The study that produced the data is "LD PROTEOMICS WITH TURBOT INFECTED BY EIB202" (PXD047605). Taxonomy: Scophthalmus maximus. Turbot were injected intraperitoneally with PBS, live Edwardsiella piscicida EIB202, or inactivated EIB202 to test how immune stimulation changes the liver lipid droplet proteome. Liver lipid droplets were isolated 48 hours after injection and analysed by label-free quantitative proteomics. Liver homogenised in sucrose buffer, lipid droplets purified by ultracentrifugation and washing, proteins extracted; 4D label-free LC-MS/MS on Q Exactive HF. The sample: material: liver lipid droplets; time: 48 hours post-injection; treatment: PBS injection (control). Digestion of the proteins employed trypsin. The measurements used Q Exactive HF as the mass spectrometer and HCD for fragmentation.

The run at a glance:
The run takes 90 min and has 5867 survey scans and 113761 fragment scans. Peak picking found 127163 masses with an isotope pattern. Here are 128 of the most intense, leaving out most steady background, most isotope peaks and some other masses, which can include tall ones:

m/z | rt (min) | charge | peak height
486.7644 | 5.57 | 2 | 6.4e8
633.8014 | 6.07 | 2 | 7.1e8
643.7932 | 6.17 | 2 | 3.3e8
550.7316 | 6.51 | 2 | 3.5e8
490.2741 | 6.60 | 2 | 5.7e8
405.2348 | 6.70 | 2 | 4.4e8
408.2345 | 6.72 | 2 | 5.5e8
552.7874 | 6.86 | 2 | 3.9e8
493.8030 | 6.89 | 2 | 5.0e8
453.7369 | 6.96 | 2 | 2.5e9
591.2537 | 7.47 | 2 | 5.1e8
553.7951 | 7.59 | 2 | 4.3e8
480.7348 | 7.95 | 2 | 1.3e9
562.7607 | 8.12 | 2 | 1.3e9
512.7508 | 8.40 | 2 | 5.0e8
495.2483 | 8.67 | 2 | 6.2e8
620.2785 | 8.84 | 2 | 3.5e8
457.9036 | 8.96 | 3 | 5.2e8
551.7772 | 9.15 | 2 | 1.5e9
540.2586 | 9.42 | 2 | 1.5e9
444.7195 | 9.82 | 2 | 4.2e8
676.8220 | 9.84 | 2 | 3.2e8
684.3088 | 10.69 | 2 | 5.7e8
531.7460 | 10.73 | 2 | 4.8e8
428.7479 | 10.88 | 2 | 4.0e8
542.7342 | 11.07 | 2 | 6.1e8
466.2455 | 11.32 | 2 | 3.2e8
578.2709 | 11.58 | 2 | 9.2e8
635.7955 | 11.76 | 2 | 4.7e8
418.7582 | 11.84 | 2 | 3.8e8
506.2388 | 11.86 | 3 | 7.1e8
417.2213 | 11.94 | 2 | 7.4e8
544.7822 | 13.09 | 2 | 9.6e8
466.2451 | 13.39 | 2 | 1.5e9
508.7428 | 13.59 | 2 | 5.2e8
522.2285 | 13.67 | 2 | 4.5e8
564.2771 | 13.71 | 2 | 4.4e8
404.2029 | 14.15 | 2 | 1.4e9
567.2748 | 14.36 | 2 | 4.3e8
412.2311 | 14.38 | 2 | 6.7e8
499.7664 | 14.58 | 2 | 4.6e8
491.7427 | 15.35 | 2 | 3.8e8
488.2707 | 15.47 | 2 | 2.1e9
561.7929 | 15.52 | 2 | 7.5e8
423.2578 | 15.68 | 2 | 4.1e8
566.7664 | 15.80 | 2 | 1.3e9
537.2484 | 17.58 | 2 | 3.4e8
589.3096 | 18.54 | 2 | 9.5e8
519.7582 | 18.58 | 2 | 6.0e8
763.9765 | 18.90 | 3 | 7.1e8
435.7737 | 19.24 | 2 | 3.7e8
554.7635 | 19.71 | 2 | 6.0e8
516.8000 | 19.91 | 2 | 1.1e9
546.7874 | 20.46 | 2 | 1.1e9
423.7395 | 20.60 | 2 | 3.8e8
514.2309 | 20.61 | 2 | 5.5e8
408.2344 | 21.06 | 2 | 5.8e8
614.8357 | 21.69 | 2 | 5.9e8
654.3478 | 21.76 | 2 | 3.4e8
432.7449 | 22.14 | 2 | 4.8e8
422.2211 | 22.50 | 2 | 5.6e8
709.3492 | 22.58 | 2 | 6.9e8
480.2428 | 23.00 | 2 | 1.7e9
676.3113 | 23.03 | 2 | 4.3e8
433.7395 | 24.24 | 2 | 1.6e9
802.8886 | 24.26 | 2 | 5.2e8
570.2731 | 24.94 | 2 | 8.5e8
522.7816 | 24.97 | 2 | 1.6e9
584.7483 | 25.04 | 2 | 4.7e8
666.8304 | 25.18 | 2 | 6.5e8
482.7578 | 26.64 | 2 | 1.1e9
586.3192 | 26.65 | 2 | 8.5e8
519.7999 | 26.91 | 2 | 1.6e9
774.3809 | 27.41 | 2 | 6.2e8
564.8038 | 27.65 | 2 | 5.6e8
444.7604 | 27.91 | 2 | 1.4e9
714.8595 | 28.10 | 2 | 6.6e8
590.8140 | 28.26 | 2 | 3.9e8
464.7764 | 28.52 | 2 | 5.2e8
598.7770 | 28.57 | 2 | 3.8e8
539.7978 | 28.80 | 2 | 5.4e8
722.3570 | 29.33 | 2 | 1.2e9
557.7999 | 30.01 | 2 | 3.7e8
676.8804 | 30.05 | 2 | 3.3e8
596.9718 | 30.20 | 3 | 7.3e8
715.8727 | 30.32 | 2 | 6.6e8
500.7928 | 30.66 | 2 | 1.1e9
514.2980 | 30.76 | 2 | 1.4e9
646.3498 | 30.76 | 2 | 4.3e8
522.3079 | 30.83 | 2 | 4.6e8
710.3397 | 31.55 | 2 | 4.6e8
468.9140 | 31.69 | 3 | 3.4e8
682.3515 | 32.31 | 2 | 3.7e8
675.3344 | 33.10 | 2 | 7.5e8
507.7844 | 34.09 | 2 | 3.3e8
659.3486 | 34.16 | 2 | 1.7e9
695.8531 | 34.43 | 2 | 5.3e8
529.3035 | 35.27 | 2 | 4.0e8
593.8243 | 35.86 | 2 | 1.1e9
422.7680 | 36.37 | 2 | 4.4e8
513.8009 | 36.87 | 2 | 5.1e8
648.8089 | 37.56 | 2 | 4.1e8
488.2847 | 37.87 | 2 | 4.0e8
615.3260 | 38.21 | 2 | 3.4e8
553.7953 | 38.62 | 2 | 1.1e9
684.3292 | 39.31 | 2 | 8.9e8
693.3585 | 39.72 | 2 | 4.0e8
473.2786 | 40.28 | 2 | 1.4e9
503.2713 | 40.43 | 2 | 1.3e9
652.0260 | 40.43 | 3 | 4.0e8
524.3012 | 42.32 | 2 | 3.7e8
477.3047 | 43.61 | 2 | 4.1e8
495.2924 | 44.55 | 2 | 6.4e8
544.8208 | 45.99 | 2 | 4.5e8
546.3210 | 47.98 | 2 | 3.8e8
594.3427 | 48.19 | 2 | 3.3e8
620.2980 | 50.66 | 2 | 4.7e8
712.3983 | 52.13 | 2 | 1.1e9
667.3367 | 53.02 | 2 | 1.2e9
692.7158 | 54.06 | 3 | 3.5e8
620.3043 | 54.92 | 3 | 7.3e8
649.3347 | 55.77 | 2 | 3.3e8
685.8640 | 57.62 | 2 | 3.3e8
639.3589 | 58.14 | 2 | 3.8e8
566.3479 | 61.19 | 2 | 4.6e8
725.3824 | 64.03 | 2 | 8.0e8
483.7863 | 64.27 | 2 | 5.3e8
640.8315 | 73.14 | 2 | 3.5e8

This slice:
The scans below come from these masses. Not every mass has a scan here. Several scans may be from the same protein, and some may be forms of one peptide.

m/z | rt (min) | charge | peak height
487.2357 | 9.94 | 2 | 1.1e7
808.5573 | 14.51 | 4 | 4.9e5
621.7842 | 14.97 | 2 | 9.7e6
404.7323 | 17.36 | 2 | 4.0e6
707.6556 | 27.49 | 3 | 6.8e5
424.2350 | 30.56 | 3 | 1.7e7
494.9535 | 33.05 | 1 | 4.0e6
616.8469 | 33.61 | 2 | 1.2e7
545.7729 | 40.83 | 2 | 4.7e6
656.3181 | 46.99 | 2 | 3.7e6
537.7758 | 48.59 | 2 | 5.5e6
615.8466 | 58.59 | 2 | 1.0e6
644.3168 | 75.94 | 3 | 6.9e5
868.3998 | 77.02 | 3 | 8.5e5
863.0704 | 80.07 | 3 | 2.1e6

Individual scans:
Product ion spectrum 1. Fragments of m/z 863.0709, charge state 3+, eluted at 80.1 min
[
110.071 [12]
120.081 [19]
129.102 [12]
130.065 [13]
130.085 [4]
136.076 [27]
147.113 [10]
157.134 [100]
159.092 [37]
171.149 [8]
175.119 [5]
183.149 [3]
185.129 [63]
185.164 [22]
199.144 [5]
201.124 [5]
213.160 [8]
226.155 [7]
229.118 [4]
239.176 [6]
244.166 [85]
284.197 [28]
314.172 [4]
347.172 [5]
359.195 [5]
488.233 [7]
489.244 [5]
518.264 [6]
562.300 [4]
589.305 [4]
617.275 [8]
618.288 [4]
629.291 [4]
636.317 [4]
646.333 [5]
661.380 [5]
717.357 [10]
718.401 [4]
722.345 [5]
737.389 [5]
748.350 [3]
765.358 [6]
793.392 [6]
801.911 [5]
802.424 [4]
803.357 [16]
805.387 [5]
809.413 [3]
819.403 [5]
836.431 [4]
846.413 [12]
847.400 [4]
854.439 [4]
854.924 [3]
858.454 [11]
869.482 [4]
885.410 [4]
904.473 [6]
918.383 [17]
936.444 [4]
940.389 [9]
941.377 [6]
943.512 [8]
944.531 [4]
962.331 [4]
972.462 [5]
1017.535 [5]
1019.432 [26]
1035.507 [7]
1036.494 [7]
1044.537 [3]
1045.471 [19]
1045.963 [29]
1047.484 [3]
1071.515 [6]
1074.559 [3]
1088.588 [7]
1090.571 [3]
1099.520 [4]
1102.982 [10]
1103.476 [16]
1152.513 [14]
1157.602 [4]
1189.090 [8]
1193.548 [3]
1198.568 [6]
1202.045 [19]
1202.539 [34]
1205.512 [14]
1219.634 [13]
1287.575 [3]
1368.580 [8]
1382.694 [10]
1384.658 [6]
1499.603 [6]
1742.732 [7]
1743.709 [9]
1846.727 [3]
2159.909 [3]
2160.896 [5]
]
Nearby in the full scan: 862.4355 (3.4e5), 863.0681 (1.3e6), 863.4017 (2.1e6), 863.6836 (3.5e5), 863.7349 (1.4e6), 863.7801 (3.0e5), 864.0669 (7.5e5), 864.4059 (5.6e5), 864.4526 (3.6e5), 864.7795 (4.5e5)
ID: AIVVDPLHGWMYWTDWEEDPK (secure)
From: EGF-like domain-containing protein (SMAX5B_014046, A0A2U9BGW7)
Marked peaks: 110.071 [imm H]; 129.102 [y1-18]; 130.085 [y1-17]; 136.076 [imm Y]; 147.113 [y1]; 157.134 [a2]; 159.092 [imm W]; 171.149 [internal-VV-28]; 185.129 [b2]; 185.164 [internal-IV-28]; 199.144 [internal-VV]; 213.160 [internal-IV]; 226.155 [y2-18]; 244.166 [y2]; 284.197 [b3]; 314.172 [internal-VVD]; 359.195 [y3]; 488.233 [y4]; 617.275 [y5]; 722.345 [internal-PLHGWM]; 803.357 [y6]; 918.383 [y7]; 940.389 [y14^2+]; 1019.432 [y8]; 1045.471 [y16^2+]; 1088.588 [b10]; 1102.982 [y17^2+]; 1103.476 [y17^2+ iso1]; 1152.513 [y18^2+]; 1202.045 [y19^2+]; 1202.539 [y19^2+ iso1]; 1205.512 [y9]; 1219.634 [b11]; 1368.580 [y10]; 1382.694 [b12]; 1499.603 [y11]; 1742.732 [y13]

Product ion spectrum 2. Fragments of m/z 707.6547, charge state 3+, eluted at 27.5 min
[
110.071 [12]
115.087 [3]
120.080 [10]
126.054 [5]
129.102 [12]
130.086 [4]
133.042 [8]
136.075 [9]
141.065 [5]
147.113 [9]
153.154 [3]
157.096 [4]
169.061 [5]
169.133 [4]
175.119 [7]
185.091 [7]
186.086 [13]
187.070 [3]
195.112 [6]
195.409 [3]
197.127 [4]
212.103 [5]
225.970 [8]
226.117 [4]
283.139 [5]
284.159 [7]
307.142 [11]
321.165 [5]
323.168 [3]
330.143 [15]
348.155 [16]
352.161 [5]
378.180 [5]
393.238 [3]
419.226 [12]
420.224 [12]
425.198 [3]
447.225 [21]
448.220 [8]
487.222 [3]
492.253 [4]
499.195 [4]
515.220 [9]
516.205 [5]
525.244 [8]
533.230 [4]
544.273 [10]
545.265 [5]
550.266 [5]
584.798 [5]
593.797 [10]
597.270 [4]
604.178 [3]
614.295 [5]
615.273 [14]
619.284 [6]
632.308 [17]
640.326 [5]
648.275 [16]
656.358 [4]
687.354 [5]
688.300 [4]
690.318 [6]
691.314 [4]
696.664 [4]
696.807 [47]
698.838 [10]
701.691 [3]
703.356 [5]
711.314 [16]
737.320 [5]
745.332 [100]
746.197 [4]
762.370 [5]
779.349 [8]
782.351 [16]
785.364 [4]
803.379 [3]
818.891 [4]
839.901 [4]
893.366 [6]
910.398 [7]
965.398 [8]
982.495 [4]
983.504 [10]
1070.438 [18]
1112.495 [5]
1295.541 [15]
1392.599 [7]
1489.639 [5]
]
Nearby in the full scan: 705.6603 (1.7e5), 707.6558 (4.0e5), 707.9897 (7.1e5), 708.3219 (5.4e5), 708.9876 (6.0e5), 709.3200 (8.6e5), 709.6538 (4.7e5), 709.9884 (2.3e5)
ID: ANPSYVPPPQC(cam)QAGEFAC(cam)K (secure)
From: EGF-like domain-containing protein (SMAX5B_014046, A0A2U9BGW7)
Marked peaks: 120.080 [imm F]; 129.102 [y1-18]; 130.086 [y1-17]; 133.042 [imm C(cam)]; 136.075 [imm Y]; 147.113 [y1]; 157.096 [internal-PS-28]; 169.061 [b2-17]; 169.133 [internal-VP-28]; 185.091 [internal-PS]; 186.086 [b2]; 187.070 [internal-GE]; 195.112 [internal-PP]; 197.127 [internal-VP]; 212.103 [internal-NP]; 226.117 [internal-PQ]; 283.139 [b3]; 307.142 [y2]; 323.168 [internal-PPQ]; 330.143 [internal-PSY-18]; 348.155 [internal-PSY]; 352.161 [b4-18]; 378.180 [y3]; 420.224 [internal-PPPQ]; 447.225 [internal-PSYV]; 515.220 [b5-18]; 516.205 [b5-17]; 525.244 [y4]; 533.230 [b5]; 544.273 [internal-PSYVP]; 614.295 [b6-18]; 615.273 [b6-17]; 632.308 [b6]; 648.275 [y11^2+]; 688.300 [y12-17^2+]; 696.807 [y12^2+]; 711.314 [y6]; 745.332 [y13^2+]; 782.351 [y7]; 893.366 [y8-17]; 910.398 [y8]; 1070.438 [y9]; 1295.541 [y11]; 1392.599 [y12]; 1489.639 [y13]

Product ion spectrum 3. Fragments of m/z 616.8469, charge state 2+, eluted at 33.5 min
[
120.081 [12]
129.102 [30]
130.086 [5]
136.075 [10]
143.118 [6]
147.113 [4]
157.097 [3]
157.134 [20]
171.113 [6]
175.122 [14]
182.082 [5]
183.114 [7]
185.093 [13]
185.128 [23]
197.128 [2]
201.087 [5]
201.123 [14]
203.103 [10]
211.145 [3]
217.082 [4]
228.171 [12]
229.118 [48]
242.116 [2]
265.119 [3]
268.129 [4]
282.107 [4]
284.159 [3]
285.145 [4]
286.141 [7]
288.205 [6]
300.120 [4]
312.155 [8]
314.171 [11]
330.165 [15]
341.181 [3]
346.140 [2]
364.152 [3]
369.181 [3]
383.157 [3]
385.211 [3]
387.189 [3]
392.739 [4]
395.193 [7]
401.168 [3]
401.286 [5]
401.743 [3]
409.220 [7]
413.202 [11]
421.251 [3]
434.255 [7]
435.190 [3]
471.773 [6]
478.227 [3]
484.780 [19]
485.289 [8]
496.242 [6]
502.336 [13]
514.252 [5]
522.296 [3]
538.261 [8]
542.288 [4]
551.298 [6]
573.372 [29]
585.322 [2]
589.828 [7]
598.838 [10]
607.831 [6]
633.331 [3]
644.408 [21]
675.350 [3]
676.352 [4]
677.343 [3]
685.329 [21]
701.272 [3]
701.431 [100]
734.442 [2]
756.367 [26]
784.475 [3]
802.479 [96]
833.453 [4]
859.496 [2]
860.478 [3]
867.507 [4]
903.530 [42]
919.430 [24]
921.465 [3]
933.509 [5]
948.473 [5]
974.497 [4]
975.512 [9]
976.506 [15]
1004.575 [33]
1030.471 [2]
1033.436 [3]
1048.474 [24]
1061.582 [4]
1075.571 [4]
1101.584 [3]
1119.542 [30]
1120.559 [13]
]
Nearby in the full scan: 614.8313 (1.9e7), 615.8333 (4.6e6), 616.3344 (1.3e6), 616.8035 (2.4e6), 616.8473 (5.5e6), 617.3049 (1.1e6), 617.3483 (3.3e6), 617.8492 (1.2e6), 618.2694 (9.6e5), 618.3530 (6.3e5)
ID: LDTTTGAATLLR (secure)
From: EGF-like domain-containing protein (SMAX5B_014046, A0A2U9BGW7)
Marked peaks: 175.122 [y1]; 185.093 [internal-TT-18]; 201.123 [a2]; 203.103 [internal-TT]; 217.082 [internal-DT]; 229.118 [b2]; 288.205 [y2]; 312.155 [b3-18]; 330.165 [b3]; 392.739 [y8-18^2+]; 401.286 [y3]; 401.743 [y8^2+]; 413.202 [b4-18]; 502.336 [y4]; 514.252 [b5-18]; 551.298 [y11-18^2+]; 573.372 [y5]; 644.408 [y6]; 701.431 [y7]; 784.475 [y8-18]; 802.479 [y8]; 903.530 [y9]; 1004.575 [y10]; 1101.584 [y11-18]
Another precursor seems to contribute: IAEYAFEYAR (2+), giving 185.128 [b2]; 314.171 [b3]; 409.220 [y3]; 538.261 [y4]; 685.329 [y5]; 756.367 [y6]; 919.430 [y7]; 1048.474 [y8]

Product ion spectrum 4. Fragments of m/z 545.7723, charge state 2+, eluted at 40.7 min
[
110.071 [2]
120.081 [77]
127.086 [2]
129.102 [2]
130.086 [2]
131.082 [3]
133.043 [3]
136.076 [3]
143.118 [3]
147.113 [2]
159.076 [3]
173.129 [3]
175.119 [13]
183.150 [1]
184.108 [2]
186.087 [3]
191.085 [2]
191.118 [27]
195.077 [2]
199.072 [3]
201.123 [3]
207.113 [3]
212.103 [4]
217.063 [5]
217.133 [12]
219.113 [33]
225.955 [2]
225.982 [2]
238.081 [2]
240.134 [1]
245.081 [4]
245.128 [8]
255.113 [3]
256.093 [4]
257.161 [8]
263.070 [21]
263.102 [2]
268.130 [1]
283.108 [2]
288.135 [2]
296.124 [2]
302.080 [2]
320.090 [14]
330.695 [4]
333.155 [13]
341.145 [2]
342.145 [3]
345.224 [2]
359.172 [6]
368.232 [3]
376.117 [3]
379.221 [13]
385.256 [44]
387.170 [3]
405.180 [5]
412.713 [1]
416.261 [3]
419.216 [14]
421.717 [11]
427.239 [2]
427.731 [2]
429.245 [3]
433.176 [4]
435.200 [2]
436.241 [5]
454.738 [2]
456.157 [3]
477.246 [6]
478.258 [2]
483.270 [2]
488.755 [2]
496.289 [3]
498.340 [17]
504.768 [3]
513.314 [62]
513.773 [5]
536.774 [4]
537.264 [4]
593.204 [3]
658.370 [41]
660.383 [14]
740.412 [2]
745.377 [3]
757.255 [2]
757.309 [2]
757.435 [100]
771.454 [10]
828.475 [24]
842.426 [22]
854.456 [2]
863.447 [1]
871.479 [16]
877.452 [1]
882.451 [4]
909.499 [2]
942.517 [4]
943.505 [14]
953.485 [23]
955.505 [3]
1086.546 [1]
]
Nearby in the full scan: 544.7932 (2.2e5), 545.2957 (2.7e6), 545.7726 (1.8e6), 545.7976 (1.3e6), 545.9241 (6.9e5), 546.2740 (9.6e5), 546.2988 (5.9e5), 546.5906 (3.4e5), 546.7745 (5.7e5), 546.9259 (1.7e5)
ID: M(ox)DGLC(cam)IPLR (secure)
From: EGF-like domain-containing protein (SMAX5B_014046, A0A2U9BGW7)
Marked peaks: 133.043 [imm C(cam)]; 175.119 [y1]; 199.072 [b2-64]; 256.093 [b3-64]; 263.070 [b2]; 302.080 [b3-18]; 320.090 [b3]; 368.232 [y3-17]; 385.256 [y3]; 405.180 [a4]; 433.176 [b4]; 498.340 [y4]; 513.773 [p-64^2+]; 537.264 [p-17^2+]; 593.204 [b5]; 658.370 [y5]; 771.454 [y6]; 828.475 [y7]; 943.505 [y8]
Another precursor seems to contribute: FANPFPAAVR (2+), giving 219.113 [b2]; 333.155 [b3]; 345.224 [y3]; 416.261 [y4]; 513.314 [y5]; 660.383 [y6]; 757.435 [y7]; 871.479 [y8]; 942.517 [y9]

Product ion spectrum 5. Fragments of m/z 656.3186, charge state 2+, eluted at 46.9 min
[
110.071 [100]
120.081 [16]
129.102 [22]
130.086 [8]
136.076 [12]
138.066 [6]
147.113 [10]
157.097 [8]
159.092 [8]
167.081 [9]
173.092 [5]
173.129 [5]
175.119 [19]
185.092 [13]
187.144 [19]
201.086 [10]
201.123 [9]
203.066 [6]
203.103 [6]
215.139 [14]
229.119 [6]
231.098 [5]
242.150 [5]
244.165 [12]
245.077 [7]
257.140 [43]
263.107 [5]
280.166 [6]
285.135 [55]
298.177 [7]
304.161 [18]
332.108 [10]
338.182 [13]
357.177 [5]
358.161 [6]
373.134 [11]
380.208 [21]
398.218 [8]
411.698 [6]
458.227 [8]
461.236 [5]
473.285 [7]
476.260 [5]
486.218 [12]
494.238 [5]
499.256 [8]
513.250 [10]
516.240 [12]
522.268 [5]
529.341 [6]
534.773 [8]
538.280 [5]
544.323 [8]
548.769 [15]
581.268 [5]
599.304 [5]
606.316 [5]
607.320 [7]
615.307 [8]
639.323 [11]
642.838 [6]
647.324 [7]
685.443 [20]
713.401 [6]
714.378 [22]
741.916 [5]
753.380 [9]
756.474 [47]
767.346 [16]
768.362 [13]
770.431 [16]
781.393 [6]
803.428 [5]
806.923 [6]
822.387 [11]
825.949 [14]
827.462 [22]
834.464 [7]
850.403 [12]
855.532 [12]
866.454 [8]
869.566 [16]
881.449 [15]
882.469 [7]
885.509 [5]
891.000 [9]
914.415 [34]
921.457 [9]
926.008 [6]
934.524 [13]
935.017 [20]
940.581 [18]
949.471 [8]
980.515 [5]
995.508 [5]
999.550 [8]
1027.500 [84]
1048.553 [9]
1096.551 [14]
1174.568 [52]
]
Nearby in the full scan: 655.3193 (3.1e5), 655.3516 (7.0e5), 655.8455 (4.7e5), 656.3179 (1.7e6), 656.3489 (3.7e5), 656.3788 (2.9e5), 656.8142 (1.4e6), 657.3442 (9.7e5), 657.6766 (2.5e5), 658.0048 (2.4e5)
ID: HFLFWNEYR (secure)
From: EGF-like domain-containing protein (SMAX5B_014046, A0A2U9BGW7)
Marked peaks: 110.071 [imm H]; 120.081 [imm F]; 136.076 [imm Y]; 159.092 [imm W]; 175.119 [y1]; 257.140 [a2]; 285.135 [b2]; 338.182 [y2]; 380.208 [b3-18]; 398.218 [b3]; 581.268 [y4]; 767.346 [y5]; 914.415 [y6]; 1027.500 [y7]; 1174.568 [y8]

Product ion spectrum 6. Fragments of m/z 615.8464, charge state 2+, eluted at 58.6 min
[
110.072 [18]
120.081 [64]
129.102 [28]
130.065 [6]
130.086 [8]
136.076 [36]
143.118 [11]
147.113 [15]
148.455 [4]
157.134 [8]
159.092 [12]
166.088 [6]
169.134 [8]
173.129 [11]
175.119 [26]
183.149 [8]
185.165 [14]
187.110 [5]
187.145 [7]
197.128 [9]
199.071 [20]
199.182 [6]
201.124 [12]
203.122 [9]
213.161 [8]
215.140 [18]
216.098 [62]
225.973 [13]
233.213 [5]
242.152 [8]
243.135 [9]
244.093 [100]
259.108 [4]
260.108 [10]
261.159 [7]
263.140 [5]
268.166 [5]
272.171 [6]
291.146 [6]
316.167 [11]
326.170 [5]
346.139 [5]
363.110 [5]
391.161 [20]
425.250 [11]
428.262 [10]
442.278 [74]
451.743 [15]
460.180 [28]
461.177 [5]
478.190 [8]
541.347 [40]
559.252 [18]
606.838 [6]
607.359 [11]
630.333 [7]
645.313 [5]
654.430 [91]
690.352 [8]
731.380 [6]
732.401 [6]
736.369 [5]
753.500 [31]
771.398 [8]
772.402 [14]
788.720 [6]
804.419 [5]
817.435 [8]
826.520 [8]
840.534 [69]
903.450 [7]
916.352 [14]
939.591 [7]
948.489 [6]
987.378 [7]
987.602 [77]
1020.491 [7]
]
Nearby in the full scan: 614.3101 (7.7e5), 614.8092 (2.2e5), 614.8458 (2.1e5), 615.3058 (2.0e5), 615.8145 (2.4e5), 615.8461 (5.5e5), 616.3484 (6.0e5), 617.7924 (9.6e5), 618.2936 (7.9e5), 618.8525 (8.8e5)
ID: (cam)-GEFSVLVPGLR (favoured) / GE(cam)FSVLVPGLR (outside chance)
The doubt is over which residue is modified.
From: EGF-like domain-containing protein (SMAX5B_014046, A0A2U9BGW7), if the peptide is right
Marked peaks, taking the likeliest candidate: 120.081 [imm F]; 169.134 [internal-VP-28]; 175.119 [y1]; 185.165 [internal-VL-28]; 187.110 [internal-SV]; 197.128 [internal-VP]; 213.161 [internal-VL]; 216.098 [a2]; 244.093 [b2]; 268.166 [internal-PGL]; 391.161 [b3]; 425.250 [y4-17]; 442.278 [y4]; 460.180 [b4-18]; 478.190 [b4]; 541.347 [y5]; 559.252 [b5-18]; 606.838 [p-18^2+]; 654.430 [y6]; 690.352 [b6]; 753.500 [y7]; 771.398 [b7-18]; 840.534 [y8]; 987.602 [y9]

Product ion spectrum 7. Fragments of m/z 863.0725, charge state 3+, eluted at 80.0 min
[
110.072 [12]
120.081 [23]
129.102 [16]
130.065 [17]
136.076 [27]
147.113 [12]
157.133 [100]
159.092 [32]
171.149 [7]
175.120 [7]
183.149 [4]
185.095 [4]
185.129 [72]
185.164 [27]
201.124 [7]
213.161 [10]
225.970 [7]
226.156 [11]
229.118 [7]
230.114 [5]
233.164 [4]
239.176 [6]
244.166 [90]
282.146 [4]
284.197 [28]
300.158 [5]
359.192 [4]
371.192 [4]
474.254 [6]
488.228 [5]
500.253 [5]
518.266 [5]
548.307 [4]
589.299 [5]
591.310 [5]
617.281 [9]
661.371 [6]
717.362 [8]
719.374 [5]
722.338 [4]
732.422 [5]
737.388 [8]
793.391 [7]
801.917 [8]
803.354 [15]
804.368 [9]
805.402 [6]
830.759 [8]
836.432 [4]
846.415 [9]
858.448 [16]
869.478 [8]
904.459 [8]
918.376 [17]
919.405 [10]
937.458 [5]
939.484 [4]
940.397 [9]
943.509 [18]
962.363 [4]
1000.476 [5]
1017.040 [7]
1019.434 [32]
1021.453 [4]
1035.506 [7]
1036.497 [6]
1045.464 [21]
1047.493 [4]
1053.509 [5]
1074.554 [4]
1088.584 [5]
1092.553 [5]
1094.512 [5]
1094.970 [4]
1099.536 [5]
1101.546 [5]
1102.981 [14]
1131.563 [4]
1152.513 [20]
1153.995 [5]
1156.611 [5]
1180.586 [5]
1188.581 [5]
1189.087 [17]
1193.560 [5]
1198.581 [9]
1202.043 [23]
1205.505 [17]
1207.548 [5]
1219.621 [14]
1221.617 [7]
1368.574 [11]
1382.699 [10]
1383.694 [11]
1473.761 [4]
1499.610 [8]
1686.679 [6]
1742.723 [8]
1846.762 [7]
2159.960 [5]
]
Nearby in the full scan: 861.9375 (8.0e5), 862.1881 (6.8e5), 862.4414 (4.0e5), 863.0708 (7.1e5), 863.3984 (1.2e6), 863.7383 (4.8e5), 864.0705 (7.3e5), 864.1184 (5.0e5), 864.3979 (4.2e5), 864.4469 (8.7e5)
The same precursor as scan 1 and at about the same time. The peaks in common include scan 1's y10, y11, y13, y14^2+, y16^2+, y17^2+, y18^2+ and y19^2+.
ID: AIVVDPLHGWMYWTDWEEDPK (secure)
From: EGF-like domain-containing protein (SMAX5B_014046, A0A2U9BGW7)
Marked peaks: 110.072 [imm H]; 129.102 [y1-18]; 136.076 [imm Y]; 147.113 [y1]; 157.133 [a2]; 159.092 [imm W]; 185.129 [b2]; 185.164 [internal-IV-28]; 213.161 [internal-IV]; 226.156 [y2-18]; 244.166 [y2]; 284.197 [b3]; 359.192 [y3]; 488.228 [y4]; 617.281 [y5]; 803.354 [y6]; 918.376 [y7]; 940.397 [y14^2+]; 1019.434 [y8]; 1045.464 [y16^2+]; 1088.584 [b10]; 1102.981 [y17^2+]; 1152.513 [y18^2+]; 1202.043 [y19^2+]; 1205.505 [y9]; 1219.621 [b11]; 1368.574 [y10]; 1382.699 [b12]; 1383.694 [b12 iso1]; 1499.610 [y11]; 1742.723 [y13]

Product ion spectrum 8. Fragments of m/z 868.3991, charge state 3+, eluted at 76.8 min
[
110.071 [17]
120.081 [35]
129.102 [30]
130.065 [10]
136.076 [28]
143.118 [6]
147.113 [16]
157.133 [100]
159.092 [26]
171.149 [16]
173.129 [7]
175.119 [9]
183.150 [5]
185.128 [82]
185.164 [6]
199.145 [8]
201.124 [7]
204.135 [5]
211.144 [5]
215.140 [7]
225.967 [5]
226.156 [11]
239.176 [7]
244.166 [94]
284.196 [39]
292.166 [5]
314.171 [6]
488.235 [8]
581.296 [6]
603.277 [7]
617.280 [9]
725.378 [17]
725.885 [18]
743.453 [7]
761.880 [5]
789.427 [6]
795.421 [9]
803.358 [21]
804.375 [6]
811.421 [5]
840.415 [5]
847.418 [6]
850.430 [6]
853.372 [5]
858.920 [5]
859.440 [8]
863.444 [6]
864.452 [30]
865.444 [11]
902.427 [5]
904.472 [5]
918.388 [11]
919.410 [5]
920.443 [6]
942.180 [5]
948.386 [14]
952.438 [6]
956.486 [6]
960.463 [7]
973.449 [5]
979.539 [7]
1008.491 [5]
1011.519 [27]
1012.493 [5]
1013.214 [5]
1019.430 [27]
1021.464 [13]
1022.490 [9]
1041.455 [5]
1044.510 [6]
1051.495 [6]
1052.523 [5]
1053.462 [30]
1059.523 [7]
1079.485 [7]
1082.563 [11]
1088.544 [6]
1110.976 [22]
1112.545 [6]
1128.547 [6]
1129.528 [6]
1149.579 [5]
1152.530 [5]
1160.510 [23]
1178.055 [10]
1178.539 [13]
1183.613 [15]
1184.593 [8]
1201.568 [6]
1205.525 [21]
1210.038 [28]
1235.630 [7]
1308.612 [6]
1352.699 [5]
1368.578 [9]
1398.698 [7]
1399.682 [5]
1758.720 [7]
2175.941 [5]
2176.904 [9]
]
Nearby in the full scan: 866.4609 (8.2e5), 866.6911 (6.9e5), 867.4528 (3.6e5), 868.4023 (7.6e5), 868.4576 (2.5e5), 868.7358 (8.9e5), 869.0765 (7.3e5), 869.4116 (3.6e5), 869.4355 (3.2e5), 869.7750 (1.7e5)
Against scan 7, the neutral mass is about 15.98 Da heavier. The peaks in common include scan 7's y2, y4, y5, y6, y7, y8, y9 and y10. Shifted by that mass, divided by the ion's charge: that scan's b12 to 1398.698, y13 to 1758.720, y14^2+ to 948.386, y16^2+ to 1053.462, y17^2+ to 1110.976.
ID: AIVVDPLHGWM(ox)YWTDWEEDPK (secure)
From: EGF-like domain-containing protein (SMAX5B_014046, A0A2U9BGW7)
Marked peaks: 110.071 [imm H]; 129.102 [y1-18]; 136.076 [imm Y]; 147.113 [y1]; 157.133 [a2]; 159.092 [imm W]; 171.149 [internal-VV-28]; 183.150 [internal-PL-28]; 185.128 [b2]; 199.145 [internal-VV]; 211.144 [internal-PL]; 226.156 [y2-18]; 244.166 [y2]; 284.196 [b3]; 314.171 [internal-VVD]; 488.235 [y4]; 617.280 [y5]; 803.358 [y6]; 918.388 [y7]; 948.386 [y14^2+]; 1019.430 [y8]; 1021.464 [y16-64^2+]; 1053.462 [y16^2+]; 1110.976 [y17^2+]; 1160.510 [y18^2+]; 1205.525 [y9]; 1210.038 [y19^2+]; 1235.630 [b11]; 1368.578 [y10]; 1398.698 [b12]; 1758.720 [y13]

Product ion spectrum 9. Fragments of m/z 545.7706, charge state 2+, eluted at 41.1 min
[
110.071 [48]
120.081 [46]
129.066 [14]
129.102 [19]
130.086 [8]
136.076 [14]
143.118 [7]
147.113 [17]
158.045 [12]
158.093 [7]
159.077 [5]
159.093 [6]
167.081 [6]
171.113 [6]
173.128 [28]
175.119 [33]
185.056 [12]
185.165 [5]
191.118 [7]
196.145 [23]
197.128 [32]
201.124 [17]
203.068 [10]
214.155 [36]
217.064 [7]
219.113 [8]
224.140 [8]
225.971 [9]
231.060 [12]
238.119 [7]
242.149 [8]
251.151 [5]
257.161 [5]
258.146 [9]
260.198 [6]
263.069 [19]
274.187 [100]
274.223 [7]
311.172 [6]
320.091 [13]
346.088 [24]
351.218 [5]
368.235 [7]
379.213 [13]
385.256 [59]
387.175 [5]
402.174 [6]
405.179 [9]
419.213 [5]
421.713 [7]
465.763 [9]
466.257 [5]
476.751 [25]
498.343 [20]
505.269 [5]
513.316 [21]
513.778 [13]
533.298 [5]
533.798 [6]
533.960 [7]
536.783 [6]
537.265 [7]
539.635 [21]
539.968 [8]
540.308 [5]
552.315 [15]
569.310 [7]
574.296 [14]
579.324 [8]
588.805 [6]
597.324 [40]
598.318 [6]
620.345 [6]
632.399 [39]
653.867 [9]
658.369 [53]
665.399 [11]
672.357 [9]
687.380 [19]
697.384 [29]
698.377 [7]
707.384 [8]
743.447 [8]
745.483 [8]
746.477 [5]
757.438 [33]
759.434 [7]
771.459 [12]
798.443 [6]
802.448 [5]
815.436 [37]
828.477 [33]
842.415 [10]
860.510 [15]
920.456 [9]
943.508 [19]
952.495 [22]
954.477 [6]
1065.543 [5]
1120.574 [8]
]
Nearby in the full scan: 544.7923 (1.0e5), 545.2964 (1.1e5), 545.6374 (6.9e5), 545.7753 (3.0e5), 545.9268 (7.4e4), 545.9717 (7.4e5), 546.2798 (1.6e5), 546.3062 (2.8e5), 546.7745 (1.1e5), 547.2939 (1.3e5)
Same precursor as scan 4 and at about the same time. Shared peaks include scan 4's b3, y1, y3, y4, y5, y6, y7 and y8.
ID: M(ox)DGLC(cam)IPLR (secure)
From: EGF-like domain-containing protein (SMAX5B_014046, A0A2U9BGW7)
Marked peaks: 158.093 [y1-17]; 175.119 [y1]; 263.069 [b2]; 320.091 [b3]; 385.256 [y3]; 498.343 [y4]; 513.778 [p-64^2+]; 537.265 [p-17^2+]; 658.369 [y5]; 771.459 [y6]; 828.477 [y7]; 943.508 [y8]
Another precursor seems to contribute: QISLGALHQLNADVR (3+), giving 242.149 [b2]; 274.187 [y2]; 574.296 [y5]; 687.380 [y6]; 815.436 [y7]; 952.495 [y8]

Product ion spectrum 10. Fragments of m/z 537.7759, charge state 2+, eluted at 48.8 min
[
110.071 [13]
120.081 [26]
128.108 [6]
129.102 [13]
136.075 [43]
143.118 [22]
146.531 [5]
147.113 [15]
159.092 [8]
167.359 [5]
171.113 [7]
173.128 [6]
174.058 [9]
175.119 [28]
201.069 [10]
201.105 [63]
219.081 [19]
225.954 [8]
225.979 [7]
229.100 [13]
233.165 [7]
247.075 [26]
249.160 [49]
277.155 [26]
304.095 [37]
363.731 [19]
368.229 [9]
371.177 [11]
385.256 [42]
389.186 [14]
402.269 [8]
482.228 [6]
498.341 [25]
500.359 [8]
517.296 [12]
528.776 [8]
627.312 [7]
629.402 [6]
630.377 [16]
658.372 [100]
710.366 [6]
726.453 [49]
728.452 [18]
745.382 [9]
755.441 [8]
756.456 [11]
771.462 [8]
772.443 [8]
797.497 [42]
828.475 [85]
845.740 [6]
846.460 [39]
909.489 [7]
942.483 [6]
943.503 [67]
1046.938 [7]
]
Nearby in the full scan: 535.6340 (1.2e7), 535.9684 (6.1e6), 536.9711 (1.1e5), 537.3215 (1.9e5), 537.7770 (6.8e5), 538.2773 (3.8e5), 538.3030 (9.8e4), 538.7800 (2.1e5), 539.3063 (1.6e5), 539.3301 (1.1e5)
Compared with scan 9, this peptide measures about 15.99 Da lighter. Shared peaks include that scan's y1, y3, y4, y5, y6, y7 and y8. Shifted by that mass: scan 9's b2 to 247.075, b3 to 304.095.
ID: MDGLC(cam)IPLR (secure)
From: EGF-like domain-containing protein (SMAX5B_014046, A0A2U9BGW7)
Marked peaks: 175.119 [y1]; 219.081 [a2]; 247.075 [b2]; 304.095 [b3]; 368.229 [y3-17]; 371.177 [internal-C(cam)IP]; 385.256 [y3]; 498.341 [y4]; 528.776 [p-18^2+]; 658.372 [y5]; 771.462 [y6]; 828.475 [y7]; 943.503 [y8]

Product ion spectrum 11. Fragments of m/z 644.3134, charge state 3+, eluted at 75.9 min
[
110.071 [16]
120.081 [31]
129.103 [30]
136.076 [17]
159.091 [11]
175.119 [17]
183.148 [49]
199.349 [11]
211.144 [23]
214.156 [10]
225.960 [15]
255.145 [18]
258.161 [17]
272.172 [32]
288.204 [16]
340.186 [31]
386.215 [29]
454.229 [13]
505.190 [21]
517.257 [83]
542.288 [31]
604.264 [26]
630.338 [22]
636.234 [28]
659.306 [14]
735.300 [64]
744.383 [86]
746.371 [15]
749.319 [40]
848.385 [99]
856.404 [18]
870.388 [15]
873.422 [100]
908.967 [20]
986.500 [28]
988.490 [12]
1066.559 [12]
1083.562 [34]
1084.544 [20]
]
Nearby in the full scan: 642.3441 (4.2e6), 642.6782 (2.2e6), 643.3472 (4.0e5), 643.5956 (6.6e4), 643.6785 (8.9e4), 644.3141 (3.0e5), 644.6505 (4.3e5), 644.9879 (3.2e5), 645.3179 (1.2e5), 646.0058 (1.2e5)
ID: VPDEYMIPIENLMNPR (probable)
From: EGF-like domain-containing protein (SMAX5B_014046, A0A2U9BGW7)
Marked peaks: 136.076 [imm Y]; 175.119 [y1]; 183.148 [internal-IP-28]; 211.144 [internal-IP]; 255.145 [y2-17]; 272.172 [y2]; 340.186 [internal-PIE]; 386.215 [y3]; 454.229 [internal-PIEN]; 505.190 [internal-PDEY]; 517.257 [y4]; 542.288 [y9^2+]; 604.264 [b5]; 630.338 [y5]; 636.234 [internal-PDEYM]; 735.300 [b6]; 744.383 [y6]; 749.319 [internal-PDEYMI]; 848.385 [b7]; 856.404 [y7-17]; 873.422 [y7]; 986.500 [y8]; 1083.562 [y9]

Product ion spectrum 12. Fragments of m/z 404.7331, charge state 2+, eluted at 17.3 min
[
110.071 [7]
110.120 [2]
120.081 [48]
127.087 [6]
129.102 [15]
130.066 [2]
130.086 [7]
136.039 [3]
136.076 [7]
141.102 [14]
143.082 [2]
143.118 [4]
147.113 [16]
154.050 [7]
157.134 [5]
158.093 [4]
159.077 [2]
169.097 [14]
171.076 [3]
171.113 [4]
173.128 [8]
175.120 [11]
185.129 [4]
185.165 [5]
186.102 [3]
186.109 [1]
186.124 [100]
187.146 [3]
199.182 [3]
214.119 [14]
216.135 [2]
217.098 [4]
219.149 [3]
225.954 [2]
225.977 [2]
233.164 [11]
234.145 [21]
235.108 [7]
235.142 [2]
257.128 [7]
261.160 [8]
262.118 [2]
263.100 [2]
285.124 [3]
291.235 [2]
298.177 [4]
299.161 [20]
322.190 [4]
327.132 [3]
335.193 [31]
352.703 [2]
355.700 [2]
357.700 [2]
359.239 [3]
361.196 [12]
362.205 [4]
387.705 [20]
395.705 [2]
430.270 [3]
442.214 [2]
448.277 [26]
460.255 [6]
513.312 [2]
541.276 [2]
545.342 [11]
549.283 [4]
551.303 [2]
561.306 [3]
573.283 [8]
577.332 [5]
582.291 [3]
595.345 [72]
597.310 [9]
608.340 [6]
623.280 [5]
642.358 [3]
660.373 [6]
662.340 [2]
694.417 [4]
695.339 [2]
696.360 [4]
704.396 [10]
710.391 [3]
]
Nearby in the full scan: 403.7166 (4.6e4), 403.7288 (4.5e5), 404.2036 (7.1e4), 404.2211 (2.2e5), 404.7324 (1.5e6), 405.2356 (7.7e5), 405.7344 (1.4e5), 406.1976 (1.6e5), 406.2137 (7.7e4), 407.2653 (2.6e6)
ID: NVFLTSK (secure)
From: EGF-like domain-containing protein (SMAX5B_014046, A0A2U9BGW7)
Marked peaks: 120.081 [imm F]; 129.102 [y1-18]; 130.086 [y1-17]; 147.113 [y1]; 186.124 [a2]; 214.119 [b2]; 216.135 [y2-18]; 233.164 [internal-FL-28]; 234.145 [y2]; 261.160 [internal-FL]; 298.177 [y5^2+]; 335.193 [y3]; 362.205 [internal-FLT]; 430.270 [y4-18]; 448.277 [y4]; 577.332 [y5-18]; 595.345 [y5]; 694.417 [y6]

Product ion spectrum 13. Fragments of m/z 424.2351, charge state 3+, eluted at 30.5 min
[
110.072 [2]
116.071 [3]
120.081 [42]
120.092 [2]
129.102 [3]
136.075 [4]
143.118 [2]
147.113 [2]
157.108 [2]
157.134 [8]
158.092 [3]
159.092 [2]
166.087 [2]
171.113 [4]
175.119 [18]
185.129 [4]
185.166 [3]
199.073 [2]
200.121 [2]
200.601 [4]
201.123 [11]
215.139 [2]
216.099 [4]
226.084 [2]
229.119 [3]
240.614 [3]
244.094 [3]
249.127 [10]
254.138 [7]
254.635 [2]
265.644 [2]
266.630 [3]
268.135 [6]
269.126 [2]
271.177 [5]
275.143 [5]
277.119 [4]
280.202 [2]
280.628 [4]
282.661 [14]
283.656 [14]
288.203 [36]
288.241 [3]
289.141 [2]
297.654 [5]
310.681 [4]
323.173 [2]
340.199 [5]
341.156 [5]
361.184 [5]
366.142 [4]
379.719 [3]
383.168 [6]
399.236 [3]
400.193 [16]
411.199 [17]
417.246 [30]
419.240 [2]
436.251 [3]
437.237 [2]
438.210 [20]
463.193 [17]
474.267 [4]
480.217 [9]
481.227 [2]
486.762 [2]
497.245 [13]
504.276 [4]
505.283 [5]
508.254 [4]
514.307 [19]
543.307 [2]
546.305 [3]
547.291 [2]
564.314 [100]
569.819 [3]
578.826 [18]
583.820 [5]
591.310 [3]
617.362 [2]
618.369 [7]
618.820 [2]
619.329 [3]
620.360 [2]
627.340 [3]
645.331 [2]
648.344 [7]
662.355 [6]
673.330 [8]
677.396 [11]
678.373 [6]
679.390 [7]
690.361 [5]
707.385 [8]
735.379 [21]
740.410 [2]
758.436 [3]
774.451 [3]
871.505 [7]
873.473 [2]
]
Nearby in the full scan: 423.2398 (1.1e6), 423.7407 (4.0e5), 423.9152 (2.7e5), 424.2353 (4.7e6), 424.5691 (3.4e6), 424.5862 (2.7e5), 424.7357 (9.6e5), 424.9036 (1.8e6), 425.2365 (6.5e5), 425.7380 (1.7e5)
ID: NERPPIFEIR (secure)
From: EGF-like domain-containing protein (SMAX5B_014046, A0A2U9BGW7)
Marked peaks: 120.081 [imm F]; 157.108 [y1-18]; 158.092 [y1-17]; 175.119 [y1]; 200.121 [y3-18^2+]; 200.601 [b3^2+]; 216.099 [a2]; 226.084 [b2-18]; 240.614 [b4-17^2+]; 244.094 [b2]; 249.127 [b4^2+]; 271.177 [y2-17]; 277.119 [internal-FE]; 282.661 [y4^2+]; 288.203 [y2]; 289.141 [b5-17^2+]; 297.654 [b5^2+]; 383.168 [b3-17]; 399.236 [y3-18]; 400.193 [b3]; 417.246 [y3]; 436.251 [y7^2+]; 480.217 [b4-17]; 497.245 [b4]; 514.307 [y8^2+]; 546.305 [y4-18]; 547.291 [y4-17]; 564.314 [y4]; 569.819 [y9-18^2+]; 578.826 [y9^2+]; 677.396 [y5]; 679.390 [a6]; 690.361 [b6-17]; 707.385 [b6]; 774.451 [y6]; 871.505 [y7]

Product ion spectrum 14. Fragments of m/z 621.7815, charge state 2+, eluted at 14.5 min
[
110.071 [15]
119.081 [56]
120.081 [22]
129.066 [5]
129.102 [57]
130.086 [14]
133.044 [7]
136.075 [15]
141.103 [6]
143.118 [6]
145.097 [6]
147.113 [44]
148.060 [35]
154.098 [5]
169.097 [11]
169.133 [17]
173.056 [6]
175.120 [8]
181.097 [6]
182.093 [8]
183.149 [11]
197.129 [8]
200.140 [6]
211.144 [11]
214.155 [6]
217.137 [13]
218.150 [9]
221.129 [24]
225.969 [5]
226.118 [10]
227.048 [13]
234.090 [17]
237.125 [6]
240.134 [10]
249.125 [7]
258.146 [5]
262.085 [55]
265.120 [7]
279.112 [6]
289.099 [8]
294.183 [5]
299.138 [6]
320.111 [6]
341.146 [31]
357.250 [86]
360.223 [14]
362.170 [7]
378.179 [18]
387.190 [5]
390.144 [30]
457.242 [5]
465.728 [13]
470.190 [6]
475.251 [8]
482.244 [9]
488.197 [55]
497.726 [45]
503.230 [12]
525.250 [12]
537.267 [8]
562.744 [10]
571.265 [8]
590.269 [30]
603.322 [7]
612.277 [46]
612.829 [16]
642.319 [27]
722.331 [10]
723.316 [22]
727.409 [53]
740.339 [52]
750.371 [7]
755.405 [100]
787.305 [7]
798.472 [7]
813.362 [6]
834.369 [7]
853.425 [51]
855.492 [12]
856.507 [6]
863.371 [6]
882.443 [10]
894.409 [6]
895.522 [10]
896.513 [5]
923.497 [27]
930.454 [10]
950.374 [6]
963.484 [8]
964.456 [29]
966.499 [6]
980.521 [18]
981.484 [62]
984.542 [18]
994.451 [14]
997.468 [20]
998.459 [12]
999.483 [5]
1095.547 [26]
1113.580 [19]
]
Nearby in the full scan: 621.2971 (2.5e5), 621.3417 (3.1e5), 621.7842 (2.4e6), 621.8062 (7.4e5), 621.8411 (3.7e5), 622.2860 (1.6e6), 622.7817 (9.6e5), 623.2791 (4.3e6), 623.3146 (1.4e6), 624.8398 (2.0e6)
ID: TC(cam)QIQSFC(cam)AK (secure)
From: EGF-like domain-containing protein (SMAX5B_014046, A0A2U9BGW7)
Marked peaks: 120.081 [imm F]; 129.102 [y1-18]; 130.086 [y1-17]; 133.044 [imm C(cam)]; 147.113 [y1]; 200.140 [y2-18]; 218.150 [y2]; 234.090 [a2]; 262.085 [b2]; 378.179 [y3]; 390.144 [b3]; 457.242 [internal-QIQS]; 482.244 [y8-18^2+]; 503.230 [b4]; 525.250 [y4]; 562.744 [y9-17^2+]; 571.265 [y9^2+]; 612.277 [y5]; 722.331 [y6-18]; 723.316 [y6-17]; 740.339 [y6]; 853.425 [y7]; 964.456 [y8-17]; 981.484 [y8]

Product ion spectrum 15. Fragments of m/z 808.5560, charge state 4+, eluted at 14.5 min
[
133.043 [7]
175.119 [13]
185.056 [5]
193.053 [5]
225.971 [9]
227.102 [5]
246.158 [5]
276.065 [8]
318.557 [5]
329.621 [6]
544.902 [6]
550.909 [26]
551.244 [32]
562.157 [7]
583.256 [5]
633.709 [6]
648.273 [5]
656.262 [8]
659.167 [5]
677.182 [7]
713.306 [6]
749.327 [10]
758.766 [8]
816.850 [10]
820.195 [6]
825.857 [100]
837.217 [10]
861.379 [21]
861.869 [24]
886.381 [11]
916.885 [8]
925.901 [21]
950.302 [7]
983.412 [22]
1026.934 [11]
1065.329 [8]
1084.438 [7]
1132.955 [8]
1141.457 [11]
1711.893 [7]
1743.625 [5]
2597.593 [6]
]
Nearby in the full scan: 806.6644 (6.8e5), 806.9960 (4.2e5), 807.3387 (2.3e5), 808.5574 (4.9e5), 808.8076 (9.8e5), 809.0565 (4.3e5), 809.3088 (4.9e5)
ID: C(cam)DGDNDC(cam)LDNSDEAPELC(cam)HQHTC(cam)PTDR (secure)
From: EGF-like domain-containing protein (SMAX5B_014046, A0A2U9BGW7)
Marked peaks: 133.043 [a1]; 175.119 [y1]; 227.102 [internal-PE]; 276.065 [b2]; 550.909 [y13^3+]; 551.244 [y13^3+ iso1]; 562.157 [b5]; 648.273 [y5]; 656.262 [y10^2+]; 659.167 [b6-18]; 677.182 [b6]; 749.327 [y6]; 816.850 [y13-18^2+]; 820.195 [b7-17]; 825.857 [y13^2+]; 837.217 [b7]; 861.379 [y14^2+]; 886.381 [y7]; 916.885 [y15-18^2+]; 925.901 [y15^2+]; 950.302 [b8]; 983.412 [y16^2+]; 1026.934 [y17^2+]; 1065.329 [b9]; 1132.955 [y19-17^2+]; 1141.457 [y19^2+]

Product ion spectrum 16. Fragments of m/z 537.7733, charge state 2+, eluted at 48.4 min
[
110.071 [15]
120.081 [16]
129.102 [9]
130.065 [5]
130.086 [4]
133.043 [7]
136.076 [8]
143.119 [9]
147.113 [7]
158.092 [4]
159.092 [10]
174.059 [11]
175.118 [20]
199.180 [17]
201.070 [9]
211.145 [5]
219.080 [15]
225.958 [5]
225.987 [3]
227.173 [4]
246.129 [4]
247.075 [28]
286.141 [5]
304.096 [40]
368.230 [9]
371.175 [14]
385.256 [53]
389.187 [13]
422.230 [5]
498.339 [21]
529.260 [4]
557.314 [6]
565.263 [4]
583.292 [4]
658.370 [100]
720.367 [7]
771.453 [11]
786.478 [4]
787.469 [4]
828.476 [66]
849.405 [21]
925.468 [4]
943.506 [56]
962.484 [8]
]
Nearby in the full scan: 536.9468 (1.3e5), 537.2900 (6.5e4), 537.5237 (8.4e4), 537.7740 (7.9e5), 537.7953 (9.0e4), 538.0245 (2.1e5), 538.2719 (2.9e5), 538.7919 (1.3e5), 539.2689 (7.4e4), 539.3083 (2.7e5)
The same precursor as scan 10 and at about the same time. Recurring here: that scan's b3, y1, y3, y4, y5, y6, y7 and y8.
ID: MDGLC(cam)IPLR (secure)
From: EGF-like domain-containing protein (SMAX5B_014046, A0A2U9BGW7)
Marked peaks: 133.043 [imm C(cam)]; 158.092 [y1-17]; 175.118 [y1]; 211.145 [internal-IP]; 219.080 [a2]; 247.075 [b2]; 286.141 [internal-DGL]; 304.096 [b3]; 368.230 [y3-17]; 371.175 [internal-C(cam)IP]; 385.256 [y3]; 498.339 [y4]; 529.260 [p-17^2+]; 658.370 [y5]; 771.453 [y6]; 828.476 [y7]; 943.506 [y8]

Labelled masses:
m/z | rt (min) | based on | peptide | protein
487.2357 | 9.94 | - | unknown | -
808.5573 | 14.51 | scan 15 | C(cam)DGDNDC(cam)LDNSDEAPELC(cam)HQHTC(cam)PTDR | EGF-like domain-containing protein (A0A2U9BGW7)
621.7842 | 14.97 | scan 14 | TC(cam)QIQSFC(cam)AK | EGF-like domain-containing protein (A0A2U9BGW7)
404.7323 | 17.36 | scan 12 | NVFLTSK | EGF-like domain-containing protein (A0A2U9BGW7)
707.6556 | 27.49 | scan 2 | ANPSYVPPPQC(cam)QAGEFAC(cam)K | EGF-like domain-containing protein (A0A2U9BGW7)
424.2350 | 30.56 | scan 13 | NERPPIFEIR | EGF-like domain-containing protein (A0A2U9BGW7)
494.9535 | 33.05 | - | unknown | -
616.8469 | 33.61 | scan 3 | LDTTTGAATLLR | EGF-like domain-containing protein (A0A2U9BGW7)
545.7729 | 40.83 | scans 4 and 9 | M(ox)DGLC(cam)IPLR | EGF-like domain-containing protein (A0A2U9BGW7)
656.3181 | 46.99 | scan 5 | HFLFWNEYR | EGF-like domain-containing protein (A0A2U9BGW7)
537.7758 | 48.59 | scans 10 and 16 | MDGLC(cam)IPLR | EGF-like domain-containing protein (A0A2U9BGW7)
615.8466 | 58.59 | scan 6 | (cam)-GEFSVLVPGLR (uncertain) | EGF-like domain-containing protein (A0A2U9BGW7), if the peptide is right
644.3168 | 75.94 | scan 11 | VPDEYMIPIENLMNPR | EGF-like domain-containing protein (A0A2U9BGW7)
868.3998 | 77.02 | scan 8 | AIVVDPLHGWM(ox)YWTDWEEDPK | EGF-like domain-containing protein (A0A2U9BGW7)
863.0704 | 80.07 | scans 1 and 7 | AIVVDPLHGWMYWTDWEEDPK | EGF-like domain-containing protein (A0A2U9BGW7)

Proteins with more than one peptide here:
- Scans 1, 2, 3, 4, 5, 7, 8, 9, 10, 11, 12, 13, 14, 15 and 16: 10 peptides of EGF-like domain-containing protein (SMAX5B_014046, A0A2U9BGW7). These scans cover residues 566-581, 671-691, 709-715, 772-780, 787-808, 859-877, 888-914, 1086-1094 and 1234-1243 of its 4417 residues. Scan 6 may belong here too.